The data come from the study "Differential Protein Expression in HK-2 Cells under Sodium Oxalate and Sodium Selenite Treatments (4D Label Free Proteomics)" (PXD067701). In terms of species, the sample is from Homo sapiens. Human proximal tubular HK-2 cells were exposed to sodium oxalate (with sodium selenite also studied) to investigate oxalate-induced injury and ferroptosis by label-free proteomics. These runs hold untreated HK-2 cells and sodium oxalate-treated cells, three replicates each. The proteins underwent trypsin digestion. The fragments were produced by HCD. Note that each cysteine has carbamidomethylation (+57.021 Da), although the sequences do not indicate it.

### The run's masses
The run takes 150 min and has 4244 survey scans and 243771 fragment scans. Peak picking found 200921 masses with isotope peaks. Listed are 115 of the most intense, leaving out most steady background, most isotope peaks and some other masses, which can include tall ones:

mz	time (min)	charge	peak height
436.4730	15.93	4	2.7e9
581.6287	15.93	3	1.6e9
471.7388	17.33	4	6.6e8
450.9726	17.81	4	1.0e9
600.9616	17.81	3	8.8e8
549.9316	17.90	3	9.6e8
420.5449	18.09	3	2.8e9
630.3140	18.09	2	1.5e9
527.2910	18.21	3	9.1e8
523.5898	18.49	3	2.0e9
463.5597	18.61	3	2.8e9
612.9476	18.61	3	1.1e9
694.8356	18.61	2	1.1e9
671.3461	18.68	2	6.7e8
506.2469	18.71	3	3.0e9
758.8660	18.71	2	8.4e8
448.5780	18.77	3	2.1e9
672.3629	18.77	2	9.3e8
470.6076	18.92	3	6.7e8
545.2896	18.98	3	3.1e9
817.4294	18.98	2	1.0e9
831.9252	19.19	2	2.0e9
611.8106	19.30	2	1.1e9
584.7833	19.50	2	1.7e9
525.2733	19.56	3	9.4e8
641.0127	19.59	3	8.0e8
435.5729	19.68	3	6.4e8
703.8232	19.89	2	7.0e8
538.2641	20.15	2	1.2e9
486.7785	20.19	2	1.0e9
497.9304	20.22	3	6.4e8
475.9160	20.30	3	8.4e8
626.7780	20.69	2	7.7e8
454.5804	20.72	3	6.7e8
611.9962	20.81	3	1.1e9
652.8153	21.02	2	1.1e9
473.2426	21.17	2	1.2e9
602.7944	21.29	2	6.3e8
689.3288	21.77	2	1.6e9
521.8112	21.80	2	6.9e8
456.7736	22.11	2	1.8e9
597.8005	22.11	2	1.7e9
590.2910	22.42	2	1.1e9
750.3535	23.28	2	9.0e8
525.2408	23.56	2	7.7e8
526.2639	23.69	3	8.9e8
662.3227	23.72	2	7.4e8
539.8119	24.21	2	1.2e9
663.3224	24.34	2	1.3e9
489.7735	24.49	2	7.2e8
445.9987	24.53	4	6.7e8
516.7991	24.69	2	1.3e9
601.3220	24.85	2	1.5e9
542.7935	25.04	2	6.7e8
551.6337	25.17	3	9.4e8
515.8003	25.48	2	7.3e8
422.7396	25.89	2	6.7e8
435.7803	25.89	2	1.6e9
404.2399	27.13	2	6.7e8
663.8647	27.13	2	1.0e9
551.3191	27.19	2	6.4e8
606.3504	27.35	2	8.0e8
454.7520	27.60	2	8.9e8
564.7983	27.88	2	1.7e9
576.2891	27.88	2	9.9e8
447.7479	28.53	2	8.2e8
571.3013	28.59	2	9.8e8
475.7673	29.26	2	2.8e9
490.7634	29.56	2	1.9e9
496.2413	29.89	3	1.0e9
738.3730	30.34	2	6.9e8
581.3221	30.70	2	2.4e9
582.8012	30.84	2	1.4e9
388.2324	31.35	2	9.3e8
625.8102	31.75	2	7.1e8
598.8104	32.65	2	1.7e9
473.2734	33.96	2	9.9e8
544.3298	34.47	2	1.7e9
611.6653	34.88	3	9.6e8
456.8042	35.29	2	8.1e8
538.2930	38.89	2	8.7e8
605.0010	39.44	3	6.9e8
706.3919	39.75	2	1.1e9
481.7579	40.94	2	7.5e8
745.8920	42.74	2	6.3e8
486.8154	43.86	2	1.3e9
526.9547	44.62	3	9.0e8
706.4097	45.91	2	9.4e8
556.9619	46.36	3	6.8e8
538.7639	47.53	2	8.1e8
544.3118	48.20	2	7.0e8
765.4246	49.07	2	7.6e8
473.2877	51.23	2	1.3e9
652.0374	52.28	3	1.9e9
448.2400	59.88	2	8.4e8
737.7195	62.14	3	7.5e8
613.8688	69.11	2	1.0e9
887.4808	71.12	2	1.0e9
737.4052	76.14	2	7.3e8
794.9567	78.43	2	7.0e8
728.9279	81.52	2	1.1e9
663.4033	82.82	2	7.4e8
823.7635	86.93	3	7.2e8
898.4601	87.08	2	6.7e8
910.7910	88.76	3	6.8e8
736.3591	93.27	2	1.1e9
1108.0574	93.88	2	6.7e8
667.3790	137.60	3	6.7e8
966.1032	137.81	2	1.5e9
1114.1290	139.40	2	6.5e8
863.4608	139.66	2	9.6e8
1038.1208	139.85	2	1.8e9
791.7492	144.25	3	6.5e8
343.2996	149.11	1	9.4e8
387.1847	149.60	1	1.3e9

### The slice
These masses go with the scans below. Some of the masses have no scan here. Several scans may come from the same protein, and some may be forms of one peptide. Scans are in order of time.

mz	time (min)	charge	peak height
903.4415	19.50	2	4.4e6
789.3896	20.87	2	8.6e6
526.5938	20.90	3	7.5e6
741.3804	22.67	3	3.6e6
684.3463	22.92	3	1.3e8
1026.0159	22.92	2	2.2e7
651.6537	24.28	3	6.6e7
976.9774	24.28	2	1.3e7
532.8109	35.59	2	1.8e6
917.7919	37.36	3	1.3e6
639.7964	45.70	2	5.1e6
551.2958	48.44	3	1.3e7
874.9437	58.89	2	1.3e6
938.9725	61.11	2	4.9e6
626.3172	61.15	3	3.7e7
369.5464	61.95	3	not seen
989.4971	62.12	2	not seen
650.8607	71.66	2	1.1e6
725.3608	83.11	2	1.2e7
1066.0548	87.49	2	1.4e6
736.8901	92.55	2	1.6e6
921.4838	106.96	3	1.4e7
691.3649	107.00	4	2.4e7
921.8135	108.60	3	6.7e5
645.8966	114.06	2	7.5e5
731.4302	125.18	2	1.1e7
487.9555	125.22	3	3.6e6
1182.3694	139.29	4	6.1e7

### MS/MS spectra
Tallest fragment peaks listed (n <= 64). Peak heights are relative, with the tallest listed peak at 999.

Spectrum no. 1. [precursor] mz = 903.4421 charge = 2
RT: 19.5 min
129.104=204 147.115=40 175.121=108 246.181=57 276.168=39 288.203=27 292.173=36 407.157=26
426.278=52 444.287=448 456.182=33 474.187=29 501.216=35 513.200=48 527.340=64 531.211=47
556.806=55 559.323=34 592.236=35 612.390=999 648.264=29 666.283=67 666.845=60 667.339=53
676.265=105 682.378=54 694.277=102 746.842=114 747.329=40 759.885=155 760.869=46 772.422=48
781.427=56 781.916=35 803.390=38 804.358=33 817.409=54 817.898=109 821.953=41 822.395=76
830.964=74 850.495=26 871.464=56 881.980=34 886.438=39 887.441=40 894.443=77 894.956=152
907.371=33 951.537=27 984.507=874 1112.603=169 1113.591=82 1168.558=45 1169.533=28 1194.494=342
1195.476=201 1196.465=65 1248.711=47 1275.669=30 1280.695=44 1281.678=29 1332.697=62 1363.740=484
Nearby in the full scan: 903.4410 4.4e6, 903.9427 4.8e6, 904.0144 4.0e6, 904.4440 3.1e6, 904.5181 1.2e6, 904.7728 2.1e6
Ion assignments:
ion	m/z
y1	175.121
y2	288.203
b5-H2O	456.182
b5	474.187
int KPCD	501.216
b6-H2O	513.200
b6	531.211
y9^2	556.806
y5	612.390
a7	666.283
y11^2	666.845
b7-H2O	676.265
b7	694.277
y13^2	759.885
b8-H2O	804.358
y14^2	817.409
y7	887.441
p-H2O^2	894.443
y8	984.507
y9	1112.603
b11	1194.494
y10	1275.669
y11	1332.697
Sequence: ATDGEGYKPCDPQVIR (prob. 99%)
From: Spectrin beta chain, non-erythrocytic 1 (SPTBN1, Q01082)

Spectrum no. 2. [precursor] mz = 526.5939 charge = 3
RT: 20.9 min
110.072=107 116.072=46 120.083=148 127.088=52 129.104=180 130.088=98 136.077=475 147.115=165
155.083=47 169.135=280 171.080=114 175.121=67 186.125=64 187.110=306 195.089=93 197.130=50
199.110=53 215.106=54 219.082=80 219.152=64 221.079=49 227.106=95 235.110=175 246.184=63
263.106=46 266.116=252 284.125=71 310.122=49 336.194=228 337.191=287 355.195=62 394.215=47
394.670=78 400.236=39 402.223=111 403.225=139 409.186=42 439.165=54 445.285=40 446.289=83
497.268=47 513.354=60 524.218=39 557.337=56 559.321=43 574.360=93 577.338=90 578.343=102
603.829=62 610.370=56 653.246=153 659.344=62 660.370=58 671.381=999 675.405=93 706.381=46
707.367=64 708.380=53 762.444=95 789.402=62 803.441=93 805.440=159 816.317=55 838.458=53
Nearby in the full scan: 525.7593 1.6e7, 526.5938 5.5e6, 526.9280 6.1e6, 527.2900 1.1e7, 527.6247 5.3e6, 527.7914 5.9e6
Ion assignments:
ion	m/z
immonium H	110.072
y1-H2O	129.104
y1-NH3	130.088
immonium Y	136.077
y1	147.115
a2	187.110
b2	215.106
y2	246.184
b4	409.186
y4	446.289
b5	524.218
y5-NH3	557.337
y5	574.360
b6	653.246
y6	675.405
y7	762.444
b7	816.317
Sequence: DVGHDEYSTQSLVK (prob. 99%)
From: Spectrin beta chain, non-erythrocytic 1 (SPTBN1, Q01082)

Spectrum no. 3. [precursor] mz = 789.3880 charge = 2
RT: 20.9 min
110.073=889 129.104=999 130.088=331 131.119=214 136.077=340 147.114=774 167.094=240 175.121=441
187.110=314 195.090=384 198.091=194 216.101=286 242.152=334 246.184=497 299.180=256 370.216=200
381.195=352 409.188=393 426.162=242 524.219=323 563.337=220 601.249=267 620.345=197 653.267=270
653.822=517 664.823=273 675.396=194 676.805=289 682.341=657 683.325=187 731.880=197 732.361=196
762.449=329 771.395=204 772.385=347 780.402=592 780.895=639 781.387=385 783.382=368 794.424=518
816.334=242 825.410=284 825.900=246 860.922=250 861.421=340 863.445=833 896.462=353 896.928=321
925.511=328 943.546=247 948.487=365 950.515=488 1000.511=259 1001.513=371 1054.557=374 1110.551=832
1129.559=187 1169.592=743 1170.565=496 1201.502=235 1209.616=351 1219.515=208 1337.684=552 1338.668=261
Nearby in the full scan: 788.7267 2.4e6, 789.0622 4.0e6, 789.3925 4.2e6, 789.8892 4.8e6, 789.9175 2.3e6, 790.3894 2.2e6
The same neutral mass as scan 2, at another charge and at about the same time. The peaks in common include that scan's b4, b5, b7, y1, y2 and y7.
Ion assignments:
ion	m/z
immonium H	110.073
y1-H2O	129.104
y1-NH3	130.088
immonium Y	136.077
y1	147.114
a2	187.110
y2	246.184
a4	381.195
b4	409.188
b5	524.219
b11-H2O^2	601.249
b6	653.267
y11^2	653.822
y12^2	682.341
y13^2	731.880
y7	762.449
b7	816.334
y8	925.511
y9	1054.557
y10	1169.592
b11-H2O	1201.502
b11	1219.515
Sequence: DVGHDEYSTQSLVK (prob. 99%)
From: Spectrin beta chain, non-erythrocytic 1 (SPTBN1, Q01082)

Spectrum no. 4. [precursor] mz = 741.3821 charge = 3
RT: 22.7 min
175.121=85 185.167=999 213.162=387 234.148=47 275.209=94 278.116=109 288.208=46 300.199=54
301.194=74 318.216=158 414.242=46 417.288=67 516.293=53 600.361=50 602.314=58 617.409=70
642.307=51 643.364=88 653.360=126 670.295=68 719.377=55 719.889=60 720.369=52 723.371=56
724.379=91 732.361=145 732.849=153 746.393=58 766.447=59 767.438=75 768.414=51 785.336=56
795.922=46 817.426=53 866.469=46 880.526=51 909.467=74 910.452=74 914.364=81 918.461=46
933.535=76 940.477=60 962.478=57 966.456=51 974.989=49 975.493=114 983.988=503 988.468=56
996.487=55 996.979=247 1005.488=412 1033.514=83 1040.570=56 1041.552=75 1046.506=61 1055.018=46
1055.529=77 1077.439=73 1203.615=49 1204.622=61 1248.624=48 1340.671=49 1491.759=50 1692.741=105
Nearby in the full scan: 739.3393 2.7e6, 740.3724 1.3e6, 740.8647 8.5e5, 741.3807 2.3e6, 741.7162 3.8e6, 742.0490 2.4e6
Ion assignments:
ion	m/z
a2	185.167
b2	213.162
y5-H2O^2	300.199
y2-NH3	301.194
y2	318.216
y3	417.288
y5-NH3	600.361
y5	617.409
y14^2	817.426
y16^2	918.461
y8	933.535
y18-H2O^2	996.487
y18-NH3^2	996.979
y18^2	1005.488
y19-NH3^2	1046.506
y19^2	1055.018
y11	1340.671
b16	1692.741
Sequence: IVSSSDVGHDEYSTQSLVK[+43.0058]K (prob. 30%); IVSSSDVGHDEYSTQSLVKK[+43.0058] (prob. 10%)
The site of the modification is ambiguous.
From: Spectrin beta chain, non-erythrocytic 1 (SPTBN1, Q01082), if the peptide is right

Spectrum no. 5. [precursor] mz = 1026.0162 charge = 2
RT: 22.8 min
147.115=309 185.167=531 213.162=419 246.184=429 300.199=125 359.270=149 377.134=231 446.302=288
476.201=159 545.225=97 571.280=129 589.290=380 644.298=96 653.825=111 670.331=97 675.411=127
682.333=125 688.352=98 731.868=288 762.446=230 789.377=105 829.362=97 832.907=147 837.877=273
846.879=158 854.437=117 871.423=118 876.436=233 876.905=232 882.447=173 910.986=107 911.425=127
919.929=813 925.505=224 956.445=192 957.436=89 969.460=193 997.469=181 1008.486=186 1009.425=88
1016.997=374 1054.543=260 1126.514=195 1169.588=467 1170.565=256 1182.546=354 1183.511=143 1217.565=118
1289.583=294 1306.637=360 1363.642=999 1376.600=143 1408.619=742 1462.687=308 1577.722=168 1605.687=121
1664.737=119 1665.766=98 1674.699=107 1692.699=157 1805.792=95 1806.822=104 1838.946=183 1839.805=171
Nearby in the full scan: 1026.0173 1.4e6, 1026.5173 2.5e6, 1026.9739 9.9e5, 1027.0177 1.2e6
Relative to scan 3, this peptide measures about 473.26 Da heavier. Recurring here: scan 3's y2, y7, y8, y9, y10, y11^2, y12^2 and y13^2. Moved by the same mass: scan 3's b4 to 882.447 (b9 here), b5 to 997.469 (b10 here), b6 to 1126.514 (b11 here), b7 to 1289.583 (b12 here).
Ion assignments:
ion	m/z
y1	147.115
a2	185.167
b2	213.162
y2	246.184
b3	300.199
y3	359.270
int SSSD	377.134
y4	446.302
b6-H2O	571.280
b6	589.290
y11^2	653.825
y6	675.411
y12^2	682.333
b7	688.352
y13^2	731.868
y7	762.446
y14^2	789.377
y15^2	832.907
b16-H2O^2	837.877
b16^2	846.879
b9	882.447
y17-NH3^2	911.425
y17^2	919.929
y8	925.505
y18^2	969.460
b10	997.469
p-H2O^2	1016.997
y9	1054.543
b11	1126.514
y10	1169.588
b12	1289.583
y11	1306.637
y12	1363.642
b13	1376.600
a15	1577.722
b15	1605.687
Sequence: IVSSSDVGHDEYSTQSLVK (prob. 99%)
From: Spectrin beta chain, non-erythrocytic 1 (SPTBN1, Q01082)

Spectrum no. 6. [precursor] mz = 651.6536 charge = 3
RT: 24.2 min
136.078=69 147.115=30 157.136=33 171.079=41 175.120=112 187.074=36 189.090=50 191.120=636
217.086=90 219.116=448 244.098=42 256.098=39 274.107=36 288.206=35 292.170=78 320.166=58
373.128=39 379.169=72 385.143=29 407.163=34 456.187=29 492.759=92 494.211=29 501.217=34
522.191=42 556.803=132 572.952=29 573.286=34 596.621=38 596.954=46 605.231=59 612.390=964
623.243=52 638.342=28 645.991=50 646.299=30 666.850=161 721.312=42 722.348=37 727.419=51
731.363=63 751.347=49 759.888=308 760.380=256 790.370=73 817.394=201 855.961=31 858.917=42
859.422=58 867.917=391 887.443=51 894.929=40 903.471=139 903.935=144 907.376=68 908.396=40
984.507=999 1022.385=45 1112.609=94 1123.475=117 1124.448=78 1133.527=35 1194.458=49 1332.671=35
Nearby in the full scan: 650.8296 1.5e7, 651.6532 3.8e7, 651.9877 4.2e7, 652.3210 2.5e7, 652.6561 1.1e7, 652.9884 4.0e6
Relative to scan 1, this peptide measures about 147.07 Da heavier. Recurring here: scan 1's y7, y8, y9, y9^2, y11, y11^2, y13^2 and y14^2.
Ion assignments:
ion	m/z
immonium Y	136.078
y1	175.120
int GE	187.074
int TD-CO	189.090
a2	191.120
int TD	217.086
b2	219.116
int TDG	274.107
y2	288.206
a3	292.170
b3	320.166
int GEGY	407.163
y8^2	492.759
int KPCD	501.217
y9^2	556.803
y5	612.390
y10^2	638.342
y11^2	666.850
y6	727.419
y12^2	731.363
y13^2	759.888
y14^2	817.394
y15-H2O^2	858.917
y15-NH3^2	859.422
y15^2	867.917
y7	887.443
y16-NH3^2	894.929
y8	984.507
y9	1112.609
y11	1332.671
Sequence: FATDGEGYKPCDPQVIR (prob. 99%)
From: Spectrin beta chain, non-erythrocytic 1 (SPTBN1, Q01082)

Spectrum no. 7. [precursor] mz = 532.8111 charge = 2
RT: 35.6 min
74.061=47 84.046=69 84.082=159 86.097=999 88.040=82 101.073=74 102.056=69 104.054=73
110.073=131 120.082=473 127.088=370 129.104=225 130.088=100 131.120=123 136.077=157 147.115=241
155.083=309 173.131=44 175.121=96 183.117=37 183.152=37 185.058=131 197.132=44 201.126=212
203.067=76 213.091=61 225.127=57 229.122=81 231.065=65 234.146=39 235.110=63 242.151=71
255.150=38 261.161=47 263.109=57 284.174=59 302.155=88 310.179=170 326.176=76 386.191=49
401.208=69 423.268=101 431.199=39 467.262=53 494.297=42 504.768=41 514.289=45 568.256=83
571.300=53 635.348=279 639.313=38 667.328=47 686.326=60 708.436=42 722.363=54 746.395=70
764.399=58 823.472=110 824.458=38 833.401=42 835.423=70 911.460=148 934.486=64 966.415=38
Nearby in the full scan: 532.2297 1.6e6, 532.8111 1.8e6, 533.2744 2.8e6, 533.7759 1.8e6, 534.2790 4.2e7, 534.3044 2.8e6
Ion assignments:
ion	m/z
immonium T	74.061
immonium Q-NH3	84.046
immonium K-NH3	84.082
immonium L/I	86.097
immonium D	88.040
immonium Q	101.073
y1-H2O	129.104
y1-NH3	130.088
immonium Y	136.077
y1	147.115
b2-NH3	225.127
b2	242.151
y2	310.179
int DTLA	401.208
y3	423.268
y8-H2O^2	467.262
y4	494.297
b5	571.300
y6	708.436
y7	823.472
y8-NH3	934.486
Sequence: LQDTLALYK (prob. 99%)
From: Spectrin beta chain, non-erythrocytic 1 (SPTBN1, Q01082)

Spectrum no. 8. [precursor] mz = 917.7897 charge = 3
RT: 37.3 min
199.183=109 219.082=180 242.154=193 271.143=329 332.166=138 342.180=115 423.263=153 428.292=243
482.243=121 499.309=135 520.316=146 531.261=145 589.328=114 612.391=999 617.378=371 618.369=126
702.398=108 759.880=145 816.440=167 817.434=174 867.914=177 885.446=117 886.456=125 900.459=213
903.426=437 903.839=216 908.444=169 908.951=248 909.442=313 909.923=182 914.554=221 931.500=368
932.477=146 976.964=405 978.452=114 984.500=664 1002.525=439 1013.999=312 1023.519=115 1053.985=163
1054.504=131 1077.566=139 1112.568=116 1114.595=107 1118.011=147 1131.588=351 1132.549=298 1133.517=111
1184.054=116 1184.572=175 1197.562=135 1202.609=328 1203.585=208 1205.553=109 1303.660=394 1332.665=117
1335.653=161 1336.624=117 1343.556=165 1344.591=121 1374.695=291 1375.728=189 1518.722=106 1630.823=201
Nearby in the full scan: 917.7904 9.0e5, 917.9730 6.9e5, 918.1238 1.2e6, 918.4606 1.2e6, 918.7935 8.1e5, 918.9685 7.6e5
Ion assignments:
ion	m/z
b3	271.143
b4	342.180
b6-H2O	482.243
y5	612.391
y13^2	759.880
y15^2	867.914
y16^2	903.426
y17^2	976.964
y8	984.500
y18-NH3^2	1053.985
y9	1112.568
y19-NH3^2	1118.011
y21^2	1205.553
y11	1332.665
y13	1518.722
Sequence: GVNASAQK[+43.0058]FATDGEGYKPCDPQVIR (prob. 40%)
From: Spectrin beta chain, non-erythrocytic 1 (SPTBN1, Q01082), if the peptide is right

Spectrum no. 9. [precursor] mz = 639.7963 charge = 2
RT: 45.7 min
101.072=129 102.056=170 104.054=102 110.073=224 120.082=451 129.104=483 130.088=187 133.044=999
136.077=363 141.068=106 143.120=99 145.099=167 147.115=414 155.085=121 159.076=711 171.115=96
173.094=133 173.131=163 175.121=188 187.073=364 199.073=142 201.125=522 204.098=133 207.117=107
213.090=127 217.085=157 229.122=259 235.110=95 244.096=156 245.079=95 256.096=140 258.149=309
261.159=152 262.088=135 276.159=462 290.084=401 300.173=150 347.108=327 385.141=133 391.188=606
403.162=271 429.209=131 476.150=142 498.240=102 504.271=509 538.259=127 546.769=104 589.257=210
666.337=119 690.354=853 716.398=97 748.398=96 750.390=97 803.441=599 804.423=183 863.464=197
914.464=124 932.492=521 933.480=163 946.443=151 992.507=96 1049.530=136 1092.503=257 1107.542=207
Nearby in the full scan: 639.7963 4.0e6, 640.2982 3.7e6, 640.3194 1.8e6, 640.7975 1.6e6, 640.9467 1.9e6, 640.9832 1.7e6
Ion assignments:
ion	m/z
immonium E	102.056
y1-H2O	129.104
y1-NH3	130.088
immonium C(cam)	133.044
y1	147.115
a2	159.076
b2	187.073
y2-H2O	258.149
y2	276.159
b3	347.108
y3	391.188
b4	476.150
y4	504.271
y5	690.354
y6	803.441
y7	932.492
Sequence: DACELWIDEK (prob. 99%)
From: Spectrin beta chain, non-erythrocytic 1 (SPTBN1, Q01082)

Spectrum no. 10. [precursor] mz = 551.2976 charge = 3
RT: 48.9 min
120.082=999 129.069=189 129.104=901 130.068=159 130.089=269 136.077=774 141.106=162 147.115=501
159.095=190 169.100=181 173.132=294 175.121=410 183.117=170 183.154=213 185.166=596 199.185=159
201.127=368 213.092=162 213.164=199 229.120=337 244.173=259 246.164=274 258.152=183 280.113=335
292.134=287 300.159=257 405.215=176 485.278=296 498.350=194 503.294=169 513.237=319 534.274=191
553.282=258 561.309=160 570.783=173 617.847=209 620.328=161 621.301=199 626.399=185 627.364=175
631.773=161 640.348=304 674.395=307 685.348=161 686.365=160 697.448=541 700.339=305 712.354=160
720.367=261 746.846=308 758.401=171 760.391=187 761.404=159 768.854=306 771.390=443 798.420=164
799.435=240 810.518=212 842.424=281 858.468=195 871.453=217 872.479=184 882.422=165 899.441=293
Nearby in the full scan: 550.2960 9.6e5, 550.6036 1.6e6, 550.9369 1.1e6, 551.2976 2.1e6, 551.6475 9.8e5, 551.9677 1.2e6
Ion assignments:
ion	m/z
immonium F	120.082
a2	129.104
immonium Y	136.077
y1	175.121
y4	553.282
y9^2	570.783
b6	640.348
y5	700.339
y6	771.390
y7-NH3	882.422
y7	899.441
Sequence: VGVQQQLQAFNTYR (prob. 99%)
From: Spectrin beta chain, non-erythrocytic 1 (SPTBN1, Q01082)

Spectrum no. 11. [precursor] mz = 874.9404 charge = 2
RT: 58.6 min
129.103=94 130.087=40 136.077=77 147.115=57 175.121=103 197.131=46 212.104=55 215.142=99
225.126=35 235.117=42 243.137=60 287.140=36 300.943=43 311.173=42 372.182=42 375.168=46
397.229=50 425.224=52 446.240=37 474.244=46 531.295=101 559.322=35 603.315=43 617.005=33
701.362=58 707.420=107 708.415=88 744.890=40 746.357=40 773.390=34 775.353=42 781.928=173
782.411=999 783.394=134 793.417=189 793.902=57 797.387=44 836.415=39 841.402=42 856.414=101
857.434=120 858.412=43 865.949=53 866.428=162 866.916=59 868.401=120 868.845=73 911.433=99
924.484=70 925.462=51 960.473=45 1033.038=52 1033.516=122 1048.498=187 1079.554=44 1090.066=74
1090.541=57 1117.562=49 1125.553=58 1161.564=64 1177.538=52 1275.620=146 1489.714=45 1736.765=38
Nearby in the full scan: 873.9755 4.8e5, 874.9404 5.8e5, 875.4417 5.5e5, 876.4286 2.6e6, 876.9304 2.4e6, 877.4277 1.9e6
Ion assignments:
ion	m/z
immonium Y	136.077
y1	175.121
b3	375.168
a4	446.240
b4	474.244
b6	701.362
y6	797.387
p-NH3^2	866.428
y7	911.433
y8	1048.498
y9	1161.564
y10	1275.620
Sequence: YPNVNIHNFTTSWR (prob. 99%)
From: Spectrin beta chain, non-erythrocytic 1 (SPTBN1, Q01082)

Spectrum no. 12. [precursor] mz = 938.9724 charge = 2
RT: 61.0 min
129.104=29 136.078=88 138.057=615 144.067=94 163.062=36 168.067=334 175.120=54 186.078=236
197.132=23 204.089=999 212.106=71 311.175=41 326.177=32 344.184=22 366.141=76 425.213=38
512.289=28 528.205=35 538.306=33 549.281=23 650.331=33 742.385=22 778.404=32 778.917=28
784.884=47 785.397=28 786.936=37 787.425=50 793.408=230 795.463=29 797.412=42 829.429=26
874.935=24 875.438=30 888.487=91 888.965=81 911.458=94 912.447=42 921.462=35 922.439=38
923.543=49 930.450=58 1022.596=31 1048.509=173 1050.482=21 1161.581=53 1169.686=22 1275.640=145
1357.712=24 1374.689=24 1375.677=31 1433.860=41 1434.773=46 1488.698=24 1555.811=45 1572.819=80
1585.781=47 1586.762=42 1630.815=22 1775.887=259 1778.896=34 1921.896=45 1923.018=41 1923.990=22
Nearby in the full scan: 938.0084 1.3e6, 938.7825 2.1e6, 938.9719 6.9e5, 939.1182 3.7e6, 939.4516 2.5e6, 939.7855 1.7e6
Relative to scan 11, the neutral mass is about 128.06 Da heavier. Shared peaks include that scan's y1, y8, y9 and y10. Shifted by that mass: that scan's b6 to 829.429 (b8 here).
Ion assignments:
ion	m/z
immonium Y	136.078
y1	175.120
y4	549.281
y5	650.331
y13-NH3^2	784.884
y13^2	793.408
y6	797.412
b8	829.429
y14^2	874.935
y14^2 iso1	875.438
y7	911.458
p-NH3^2	930.450
y8	1048.509
y9	1161.581
y10	1275.640
y11	1374.689
y13	1585.781
Sequence: AGYPNVNIHNFTTSWR (prob. 99%)
From: Spectrin beta chain, non-erythrocytic 1 (SPTBN1, Q01082)

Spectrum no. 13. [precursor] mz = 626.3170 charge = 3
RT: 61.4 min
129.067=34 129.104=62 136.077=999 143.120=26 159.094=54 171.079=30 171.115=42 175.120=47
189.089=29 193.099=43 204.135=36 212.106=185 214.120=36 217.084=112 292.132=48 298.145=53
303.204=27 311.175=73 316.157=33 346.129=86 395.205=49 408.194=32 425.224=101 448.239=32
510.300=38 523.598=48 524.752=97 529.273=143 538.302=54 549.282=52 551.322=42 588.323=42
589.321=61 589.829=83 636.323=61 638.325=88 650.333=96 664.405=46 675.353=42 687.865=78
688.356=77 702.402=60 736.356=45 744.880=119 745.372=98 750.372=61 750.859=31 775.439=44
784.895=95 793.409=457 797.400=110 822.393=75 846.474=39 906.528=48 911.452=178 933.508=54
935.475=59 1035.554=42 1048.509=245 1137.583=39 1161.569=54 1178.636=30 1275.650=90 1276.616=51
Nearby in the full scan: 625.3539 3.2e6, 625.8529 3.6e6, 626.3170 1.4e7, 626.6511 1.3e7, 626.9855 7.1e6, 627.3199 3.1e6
The same neutral mass as scan 12, at another charge and at about the same time. Shared peaks include scan 12's y4, y5, y6, y7, y8, y9, y10 and y13^2.
Ion assignments:
ion	m/z
b2	129.067
immonium Y	136.077
immonium W	159.094
int TS-H2O	171.079
y1	175.120
int TS	189.089
int PN	212.106
int NV	214.120
b3	292.132
int PNV	311.175
y3	448.239
y8^2	524.752
y13^3	529.273
int PNVNI	538.302
y4	549.282
y10^2	638.325
y5	650.333
y11^2	687.865
y12-NH3^2	736.356
y12^2	744.880
b14-NH3^2	750.372
y13-NH3^2	784.895
y13^2	793.409
y6	797.400
y7	911.452
y8	1048.509
y9	1161.569
y10	1275.650
Sequence: AGYPNVNIHNFTTSWR (prob. 99%)
From: Spectrin beta chain, non-erythrocytic 1 (SPTBN1, Q01082)

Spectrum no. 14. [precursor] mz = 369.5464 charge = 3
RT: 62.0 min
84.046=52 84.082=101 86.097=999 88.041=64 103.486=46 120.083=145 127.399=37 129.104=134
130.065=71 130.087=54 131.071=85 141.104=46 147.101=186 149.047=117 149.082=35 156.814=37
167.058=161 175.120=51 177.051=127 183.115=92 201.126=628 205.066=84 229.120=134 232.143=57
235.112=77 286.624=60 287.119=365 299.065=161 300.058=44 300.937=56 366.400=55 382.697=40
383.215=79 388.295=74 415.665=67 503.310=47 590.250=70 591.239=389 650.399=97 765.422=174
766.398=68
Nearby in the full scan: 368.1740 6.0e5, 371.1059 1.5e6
Ion assignments:
ion	m/z
immonium K-NH3	84.082
immonium L/I	86.097
a1	88.041
immonium F	120.083
y1-H2O	129.104
y1-NH3	130.087
a2	201.126
b2	229.120
y6^2	383.215
y3	388.295
y5	650.399
y6	765.422
Sequence: DLIDFDKLK (prob. 85%)
From: Spectrin beta chain, non-erythrocytic 1 (SPTBN1, Q01082) (or a close relative)

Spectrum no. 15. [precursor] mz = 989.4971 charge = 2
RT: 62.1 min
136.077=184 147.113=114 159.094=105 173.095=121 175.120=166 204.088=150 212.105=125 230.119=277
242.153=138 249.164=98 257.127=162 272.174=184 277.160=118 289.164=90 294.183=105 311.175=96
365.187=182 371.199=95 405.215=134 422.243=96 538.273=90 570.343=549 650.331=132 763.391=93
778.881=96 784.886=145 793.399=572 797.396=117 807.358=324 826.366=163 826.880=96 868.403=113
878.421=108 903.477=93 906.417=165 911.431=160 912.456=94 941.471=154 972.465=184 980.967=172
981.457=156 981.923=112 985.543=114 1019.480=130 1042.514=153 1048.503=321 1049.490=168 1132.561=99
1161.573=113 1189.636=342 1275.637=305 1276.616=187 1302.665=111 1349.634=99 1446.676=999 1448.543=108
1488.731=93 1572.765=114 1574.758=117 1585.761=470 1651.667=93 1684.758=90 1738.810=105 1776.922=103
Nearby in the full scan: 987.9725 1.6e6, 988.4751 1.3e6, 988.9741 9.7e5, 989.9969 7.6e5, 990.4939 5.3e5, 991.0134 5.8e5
Compared with scan 12, the neutral mass is about 101.05 Da heavier. The peaks in common include scan 12's y1, y5, y6, y8, y9, y10, y13 and y13^2.
Ion assignments:
ion	m/z
immonium Y	136.077
immonium W	159.094
b2	173.095
y1	175.120
b3-H2O	212.105
int PNV	311.175
y5	650.331
y13-NH3^2	784.886
y13^2	793.399
y6	797.396
y7	911.431
b9-H2O	912.456
p-NH3^2	980.967
y8	1048.503
y9	1161.573
y10	1275.637
y12	1488.731
y13	1585.761
Sequence: TAGYPNVNIHNFTTSWR (prob. 99%)
From: Spectrin beta chain, non-erythrocytic 1 (SPTBN1, Q01082)

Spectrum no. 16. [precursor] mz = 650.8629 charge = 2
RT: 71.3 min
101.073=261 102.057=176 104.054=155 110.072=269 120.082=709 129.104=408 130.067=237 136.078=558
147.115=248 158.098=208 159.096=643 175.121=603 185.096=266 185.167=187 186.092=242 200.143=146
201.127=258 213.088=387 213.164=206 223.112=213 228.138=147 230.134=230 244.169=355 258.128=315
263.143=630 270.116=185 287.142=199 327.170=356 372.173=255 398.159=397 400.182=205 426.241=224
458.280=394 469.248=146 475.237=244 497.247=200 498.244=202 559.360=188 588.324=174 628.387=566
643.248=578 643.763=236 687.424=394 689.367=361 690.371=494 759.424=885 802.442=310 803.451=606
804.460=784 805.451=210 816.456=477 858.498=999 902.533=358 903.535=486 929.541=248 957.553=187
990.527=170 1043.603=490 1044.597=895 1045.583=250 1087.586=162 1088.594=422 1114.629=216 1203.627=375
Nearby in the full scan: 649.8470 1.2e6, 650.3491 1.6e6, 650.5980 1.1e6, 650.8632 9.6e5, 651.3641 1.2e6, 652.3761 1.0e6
Ion assignments:
ion	m/z
immonium Q	101.073
immonium E	102.057
a1	159.096
y1	175.121
a2	230.134
b2	258.128
b3	372.173
y5	559.360
y6	687.424
y7	816.456
y8	929.541
y9	1043.603
y10	1114.629
Sequence: WANLEQLSAIR (prob. 90%)
From: Spectrin beta chain, non-erythrocytic 1 (SPTBN1, Q01082)

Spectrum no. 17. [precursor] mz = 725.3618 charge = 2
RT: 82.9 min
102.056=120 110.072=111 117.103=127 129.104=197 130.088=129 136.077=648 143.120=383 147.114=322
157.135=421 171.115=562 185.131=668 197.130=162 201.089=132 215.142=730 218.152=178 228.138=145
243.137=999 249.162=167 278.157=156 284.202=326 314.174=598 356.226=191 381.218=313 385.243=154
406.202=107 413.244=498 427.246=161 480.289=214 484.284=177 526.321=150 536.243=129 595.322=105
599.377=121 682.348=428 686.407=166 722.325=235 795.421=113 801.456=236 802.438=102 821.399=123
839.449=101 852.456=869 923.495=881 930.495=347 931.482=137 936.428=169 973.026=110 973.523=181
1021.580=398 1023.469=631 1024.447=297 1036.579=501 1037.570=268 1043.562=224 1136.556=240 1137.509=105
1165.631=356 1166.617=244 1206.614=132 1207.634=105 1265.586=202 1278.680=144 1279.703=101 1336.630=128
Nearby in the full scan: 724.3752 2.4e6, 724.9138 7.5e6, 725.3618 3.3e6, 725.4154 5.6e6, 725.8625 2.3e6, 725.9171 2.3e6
Ion assignments:
ion	m/z
immonium E	102.056
y1-H2O	129.104
y1-NH3	130.088
y1	147.114
a2	157.135
b2	185.131
y2	278.157
b3	314.174
y4	536.243
y5	722.325
y6	821.399
y7	936.428
y8	1023.469
y9	1136.556
y10	1265.586
y11	1336.630
Sequence: LAEISDVWEEMK (prob. 99%)
From: Spectrin beta chain, non-erythrocytic 1 (SPTBN1, Q01082)

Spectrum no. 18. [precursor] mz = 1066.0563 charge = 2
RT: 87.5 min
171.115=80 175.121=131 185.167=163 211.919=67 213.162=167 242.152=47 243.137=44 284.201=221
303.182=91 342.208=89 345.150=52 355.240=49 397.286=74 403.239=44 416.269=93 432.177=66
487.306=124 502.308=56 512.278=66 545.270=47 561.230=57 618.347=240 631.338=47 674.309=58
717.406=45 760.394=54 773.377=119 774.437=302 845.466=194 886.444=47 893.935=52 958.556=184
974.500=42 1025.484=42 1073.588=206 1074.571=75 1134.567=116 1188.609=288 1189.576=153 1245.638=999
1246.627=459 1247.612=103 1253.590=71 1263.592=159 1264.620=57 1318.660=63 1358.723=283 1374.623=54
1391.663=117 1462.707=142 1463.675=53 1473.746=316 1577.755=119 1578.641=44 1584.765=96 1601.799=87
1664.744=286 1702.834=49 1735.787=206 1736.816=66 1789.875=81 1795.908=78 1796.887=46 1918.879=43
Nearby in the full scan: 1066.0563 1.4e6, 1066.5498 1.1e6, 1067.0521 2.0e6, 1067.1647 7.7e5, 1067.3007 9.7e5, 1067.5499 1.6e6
Ion assignments:
ion	m/z
int LG	171.115
y1	175.121
a2	185.167
b2	213.162
int LQ	242.152
int IE	243.137
y2	303.182
b3	342.208
y3	416.269
int STQD	432.177
y4	487.306
b5-H2O	512.278
y5	618.347
y6	717.406
b7	773.377
y7	774.437
y8	845.466
b8	886.444
y9	958.556
y10	1073.588
y11	1188.609
y12	1245.638
y13	1358.723
y14	1473.746
y15-NH3	1584.765
y15	1601.799
y16	1702.834
y17	1789.875
y18	1918.879
Sequence: VIESTQDLGN[+0.9840]DLAGVMALQR (prob. 98%)
From: Spectrin beta chain, non-erythrocytic 1 (SPTBN1, Q01082)

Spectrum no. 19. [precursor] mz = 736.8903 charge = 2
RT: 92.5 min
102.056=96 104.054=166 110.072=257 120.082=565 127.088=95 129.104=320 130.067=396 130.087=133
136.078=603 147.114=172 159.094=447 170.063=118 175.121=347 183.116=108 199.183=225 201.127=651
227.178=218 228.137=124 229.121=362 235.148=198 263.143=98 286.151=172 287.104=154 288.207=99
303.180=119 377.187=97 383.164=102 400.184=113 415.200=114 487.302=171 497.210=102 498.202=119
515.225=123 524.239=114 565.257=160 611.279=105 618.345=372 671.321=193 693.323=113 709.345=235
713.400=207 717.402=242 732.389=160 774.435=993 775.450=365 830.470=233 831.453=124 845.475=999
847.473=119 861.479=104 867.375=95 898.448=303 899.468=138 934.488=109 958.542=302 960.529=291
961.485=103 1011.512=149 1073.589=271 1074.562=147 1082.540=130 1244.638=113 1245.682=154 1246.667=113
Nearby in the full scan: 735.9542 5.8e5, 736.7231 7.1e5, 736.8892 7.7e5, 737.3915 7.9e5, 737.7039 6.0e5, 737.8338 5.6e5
Relative to scan 18, this peptide measures about 658.33 Da lighter. The peaks in common include scan 18's y1, y2, y4, y5, y6, y7, y8 and y10.
Ion assignments:
ion	m/z
immonium M	104.054
y1	175.121
a2	201.127
int AGV	228.137
b2	229.121
y2-NH3	286.151
y2	303.180
b4-NH3	383.164
b4	400.184
y4	487.302
b5-H2O	497.210
b6-NH3	611.279
y5	618.345
y6	717.402
y7	774.435
y8	845.475
y10	1073.589
y12	1244.638
Sequence: DLGNDLAGVMALQR (prob. 99%)
From: Spectrin beta chain, non-erythrocytic 1 (SPTBN1, Q01082)

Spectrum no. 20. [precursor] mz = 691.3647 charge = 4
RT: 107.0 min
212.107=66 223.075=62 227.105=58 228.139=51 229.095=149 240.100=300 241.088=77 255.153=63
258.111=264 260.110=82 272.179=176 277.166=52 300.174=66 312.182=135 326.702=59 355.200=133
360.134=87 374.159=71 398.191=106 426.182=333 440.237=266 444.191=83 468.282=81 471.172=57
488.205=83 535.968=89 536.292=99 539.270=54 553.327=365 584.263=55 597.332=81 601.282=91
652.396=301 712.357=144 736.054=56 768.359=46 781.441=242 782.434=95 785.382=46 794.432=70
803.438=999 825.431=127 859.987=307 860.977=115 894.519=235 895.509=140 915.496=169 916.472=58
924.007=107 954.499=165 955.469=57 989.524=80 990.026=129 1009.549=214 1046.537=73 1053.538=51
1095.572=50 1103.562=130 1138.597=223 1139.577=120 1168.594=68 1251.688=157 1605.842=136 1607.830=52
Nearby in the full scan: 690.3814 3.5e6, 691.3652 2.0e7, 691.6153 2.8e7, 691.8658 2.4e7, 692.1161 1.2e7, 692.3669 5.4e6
Ion assignments:
ion	m/z
y3-NH3^2	212.107
int PE	227.105
int NN	229.095
b2-H2O	240.100
b2-NH3	241.088
b2	258.111
int MQ	260.110
int WL-CO	272.179
y4^2	277.166
int WL	300.174
y2	312.182
y5^2	326.702
int PEK	355.200
int NNM	360.134
b3-H2O	426.182
y3	440.237
b3	444.191
y13^3	535.968
y4-NH3	536.292
b4-H2O	539.270
y4	553.327
int PEKLE	597.332
y5	652.396
int PEKLED	712.357
y18^3	736.054
y6	781.441
y13-H2O^2	794.432
y13^2	803.438
y14^2	859.987
y7	894.519
y15-NH3^2	915.496
y15^2	924.007
y16^2	989.524
y16^2 iso1	990.026
y8	1009.549
y17^2	1046.537
y18^2	1103.562
y9	1138.597
y10	1251.688
y13	1605.842
b13-NH3	1607.830
Sequence: EQWLNNMQIPEKLEDLEVIQHR (prob. 99%)
From: Spectrin beta chain, non-erythrocytic 1 (SPTBN1, Q01082)

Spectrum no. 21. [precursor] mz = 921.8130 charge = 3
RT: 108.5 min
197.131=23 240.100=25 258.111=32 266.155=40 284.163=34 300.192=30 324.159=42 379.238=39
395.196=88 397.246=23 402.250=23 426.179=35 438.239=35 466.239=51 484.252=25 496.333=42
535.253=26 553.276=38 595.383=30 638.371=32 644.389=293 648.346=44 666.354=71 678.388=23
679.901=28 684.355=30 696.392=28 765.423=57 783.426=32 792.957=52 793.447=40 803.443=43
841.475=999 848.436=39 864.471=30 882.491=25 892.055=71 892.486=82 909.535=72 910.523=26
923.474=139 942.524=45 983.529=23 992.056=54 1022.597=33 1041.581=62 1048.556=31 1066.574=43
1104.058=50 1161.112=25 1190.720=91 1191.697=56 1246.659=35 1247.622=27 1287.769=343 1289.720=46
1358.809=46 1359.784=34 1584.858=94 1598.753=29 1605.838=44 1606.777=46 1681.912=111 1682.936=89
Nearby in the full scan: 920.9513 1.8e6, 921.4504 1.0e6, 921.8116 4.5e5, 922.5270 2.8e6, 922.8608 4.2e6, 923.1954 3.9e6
Ion assignments: none made
Sequence: none found

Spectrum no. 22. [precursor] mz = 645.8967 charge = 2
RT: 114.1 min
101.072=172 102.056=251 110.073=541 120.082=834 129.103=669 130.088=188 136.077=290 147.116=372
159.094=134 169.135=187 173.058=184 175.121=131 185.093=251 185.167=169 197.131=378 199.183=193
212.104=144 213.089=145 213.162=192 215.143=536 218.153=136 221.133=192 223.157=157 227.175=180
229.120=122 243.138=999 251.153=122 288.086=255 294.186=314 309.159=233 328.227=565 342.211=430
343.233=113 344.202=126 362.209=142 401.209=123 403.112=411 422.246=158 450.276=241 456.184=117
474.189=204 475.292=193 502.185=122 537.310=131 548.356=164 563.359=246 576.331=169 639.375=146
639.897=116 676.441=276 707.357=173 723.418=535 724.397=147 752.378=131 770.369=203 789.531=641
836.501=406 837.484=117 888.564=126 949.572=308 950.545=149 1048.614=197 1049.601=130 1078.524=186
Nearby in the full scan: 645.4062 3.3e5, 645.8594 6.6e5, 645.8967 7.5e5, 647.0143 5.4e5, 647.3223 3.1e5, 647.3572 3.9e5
Ion assignments:
ion	m/z
immonium Q	101.072
immonium E	102.056
immonium F	120.082
y1-H2O	129.103
y1-NH3	130.088
y1	147.116
a2	215.143
b2	243.138
b3	342.211
y3-H2O	344.202
y3	362.209
y4	475.292
y5	576.331
y6	723.418
y7	836.501
y8	949.572
Sequence: LEVLLFTIQSK (prob. 99%)
From: Spectrin beta chain, non-erythrocytic 1 (SPTBN1, Q01082) (or a close relative)

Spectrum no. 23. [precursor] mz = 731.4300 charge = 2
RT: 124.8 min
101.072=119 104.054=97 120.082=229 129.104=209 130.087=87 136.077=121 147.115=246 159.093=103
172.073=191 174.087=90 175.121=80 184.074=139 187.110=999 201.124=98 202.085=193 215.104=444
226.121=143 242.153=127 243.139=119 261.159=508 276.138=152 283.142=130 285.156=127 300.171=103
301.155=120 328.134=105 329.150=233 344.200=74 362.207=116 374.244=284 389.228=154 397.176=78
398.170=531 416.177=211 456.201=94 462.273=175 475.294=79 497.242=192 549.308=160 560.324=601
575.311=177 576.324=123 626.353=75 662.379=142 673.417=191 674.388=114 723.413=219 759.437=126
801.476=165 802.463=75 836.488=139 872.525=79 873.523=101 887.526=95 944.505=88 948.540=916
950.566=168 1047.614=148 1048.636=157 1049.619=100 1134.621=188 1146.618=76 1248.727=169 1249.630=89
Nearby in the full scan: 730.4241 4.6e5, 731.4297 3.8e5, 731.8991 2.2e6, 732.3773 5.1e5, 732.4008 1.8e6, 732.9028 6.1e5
Compared with scan 22, the neutral mass is about 171.07 Da heavier. Recurring here: that scan's y1, y3, y4, y5, y6 and y7.
Ion assignments:
ion	m/z
immonium Q	101.072
immonium F	120.082
y1-H2O	129.104
y1-NH3	130.087
y1	147.115
b2	172.073
b3	285.156
y3-H2O	344.200
y3	362.207
b4-NH3	397.176
y4	475.294
y5	576.324
b6	626.353
y6	723.413
y7	836.488
y9	1048.636
Sequence: GNLEVLLFTIQSK (prob. 99%)
From: Spectrin beta chain, non-erythrocytic 1 (SPTBN1, Q01082) (or a close relative)

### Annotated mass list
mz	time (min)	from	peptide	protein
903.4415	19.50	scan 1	ATDGEGYKPCDPQVIR	SPTBN1
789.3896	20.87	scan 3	DVGHDEYSTQSLVK	SPTBN1
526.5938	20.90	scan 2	DVGHDEYSTQSLVK	SPTBN1
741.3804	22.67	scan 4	IVSSSDVGHDEYSTQSLVK[+43.0058]K (only a guess)	SPTBN1, if the peptide is right
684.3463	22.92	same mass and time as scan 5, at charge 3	IVSSSDVGHDEYSTQSLVK	SPTBN1
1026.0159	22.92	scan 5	IVSSSDVGHDEYSTQSLVK	SPTBN1
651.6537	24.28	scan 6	FATDGEGYKPCDPQVIR	SPTBN1
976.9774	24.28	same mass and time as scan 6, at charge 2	FATDGEGYKPCDPQVIR	SPTBN1
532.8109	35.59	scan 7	LQDTLALYK	SPTBN1
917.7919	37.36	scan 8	GVNASAQK[+43.0058]FATDGEGYKPCDPQVIR (only a guess)	SPTBN1, if the peptide is right
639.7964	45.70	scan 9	DACELWIDEK	SPTBN1
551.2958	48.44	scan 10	VGVQQQLQAFNTYR	SPTBN1
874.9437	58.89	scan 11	YPNVNIHNFTTSWR	SPTBN1
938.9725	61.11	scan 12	AGYPNVNIHNFTTSWR	SPTBN1
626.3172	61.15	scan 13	AGYPNVNIHNFTTSWR	SPTBN1
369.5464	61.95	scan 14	DLIDFDKLK	SPTBN1 (or a close relative)
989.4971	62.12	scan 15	TAGYPNVNIHNFTTSWR	SPTBN1
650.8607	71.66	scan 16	WANLEQLSAIR	SPTBN1
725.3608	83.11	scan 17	LAEISDVWEEMK	SPTBN1
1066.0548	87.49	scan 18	VIESTQDLGN[+0.9840]DLAGVMALQR	SPTBN1
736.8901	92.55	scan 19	DLGNDLAGVMALQR	SPTBN1
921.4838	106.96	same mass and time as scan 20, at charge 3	EQWLNNMQIPEKLEDLEVIQHR	SPTBN1
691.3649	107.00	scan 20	EQWLNNMQIPEKLEDLEVIQHR	SPTBN1
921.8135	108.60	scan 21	no label	-
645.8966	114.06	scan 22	LEVLLFTIQSK	SPTBN1 (or a close relative)
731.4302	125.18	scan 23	GNLEVLLFTIQSK	SPTBN1 (or a close relative)
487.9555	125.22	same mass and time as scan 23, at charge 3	GNLEVLLFTIQSK	SPTBN1 (or a close relative)
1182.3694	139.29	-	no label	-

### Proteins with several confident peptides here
- Scans 1, 2, 3, 5, 6, 7, 9, 10, 11, 12, 13, 14, 15, 16, 17, 18, 19, 20, 22 and 23: 18 peptides of Spectrin beta chain, non-erythrocytic 1 (SPTBN1, Q01082). These scans cover residues 187-203, 218-226, 335-348, 360-372, 594-610, 726-736, 766-784, 845-853, 859-890, 977-996 and 1037-1048 of its 2364 residues. 3 of the peptides could also come from a close relative. Scans 4 and 8 may belong here too.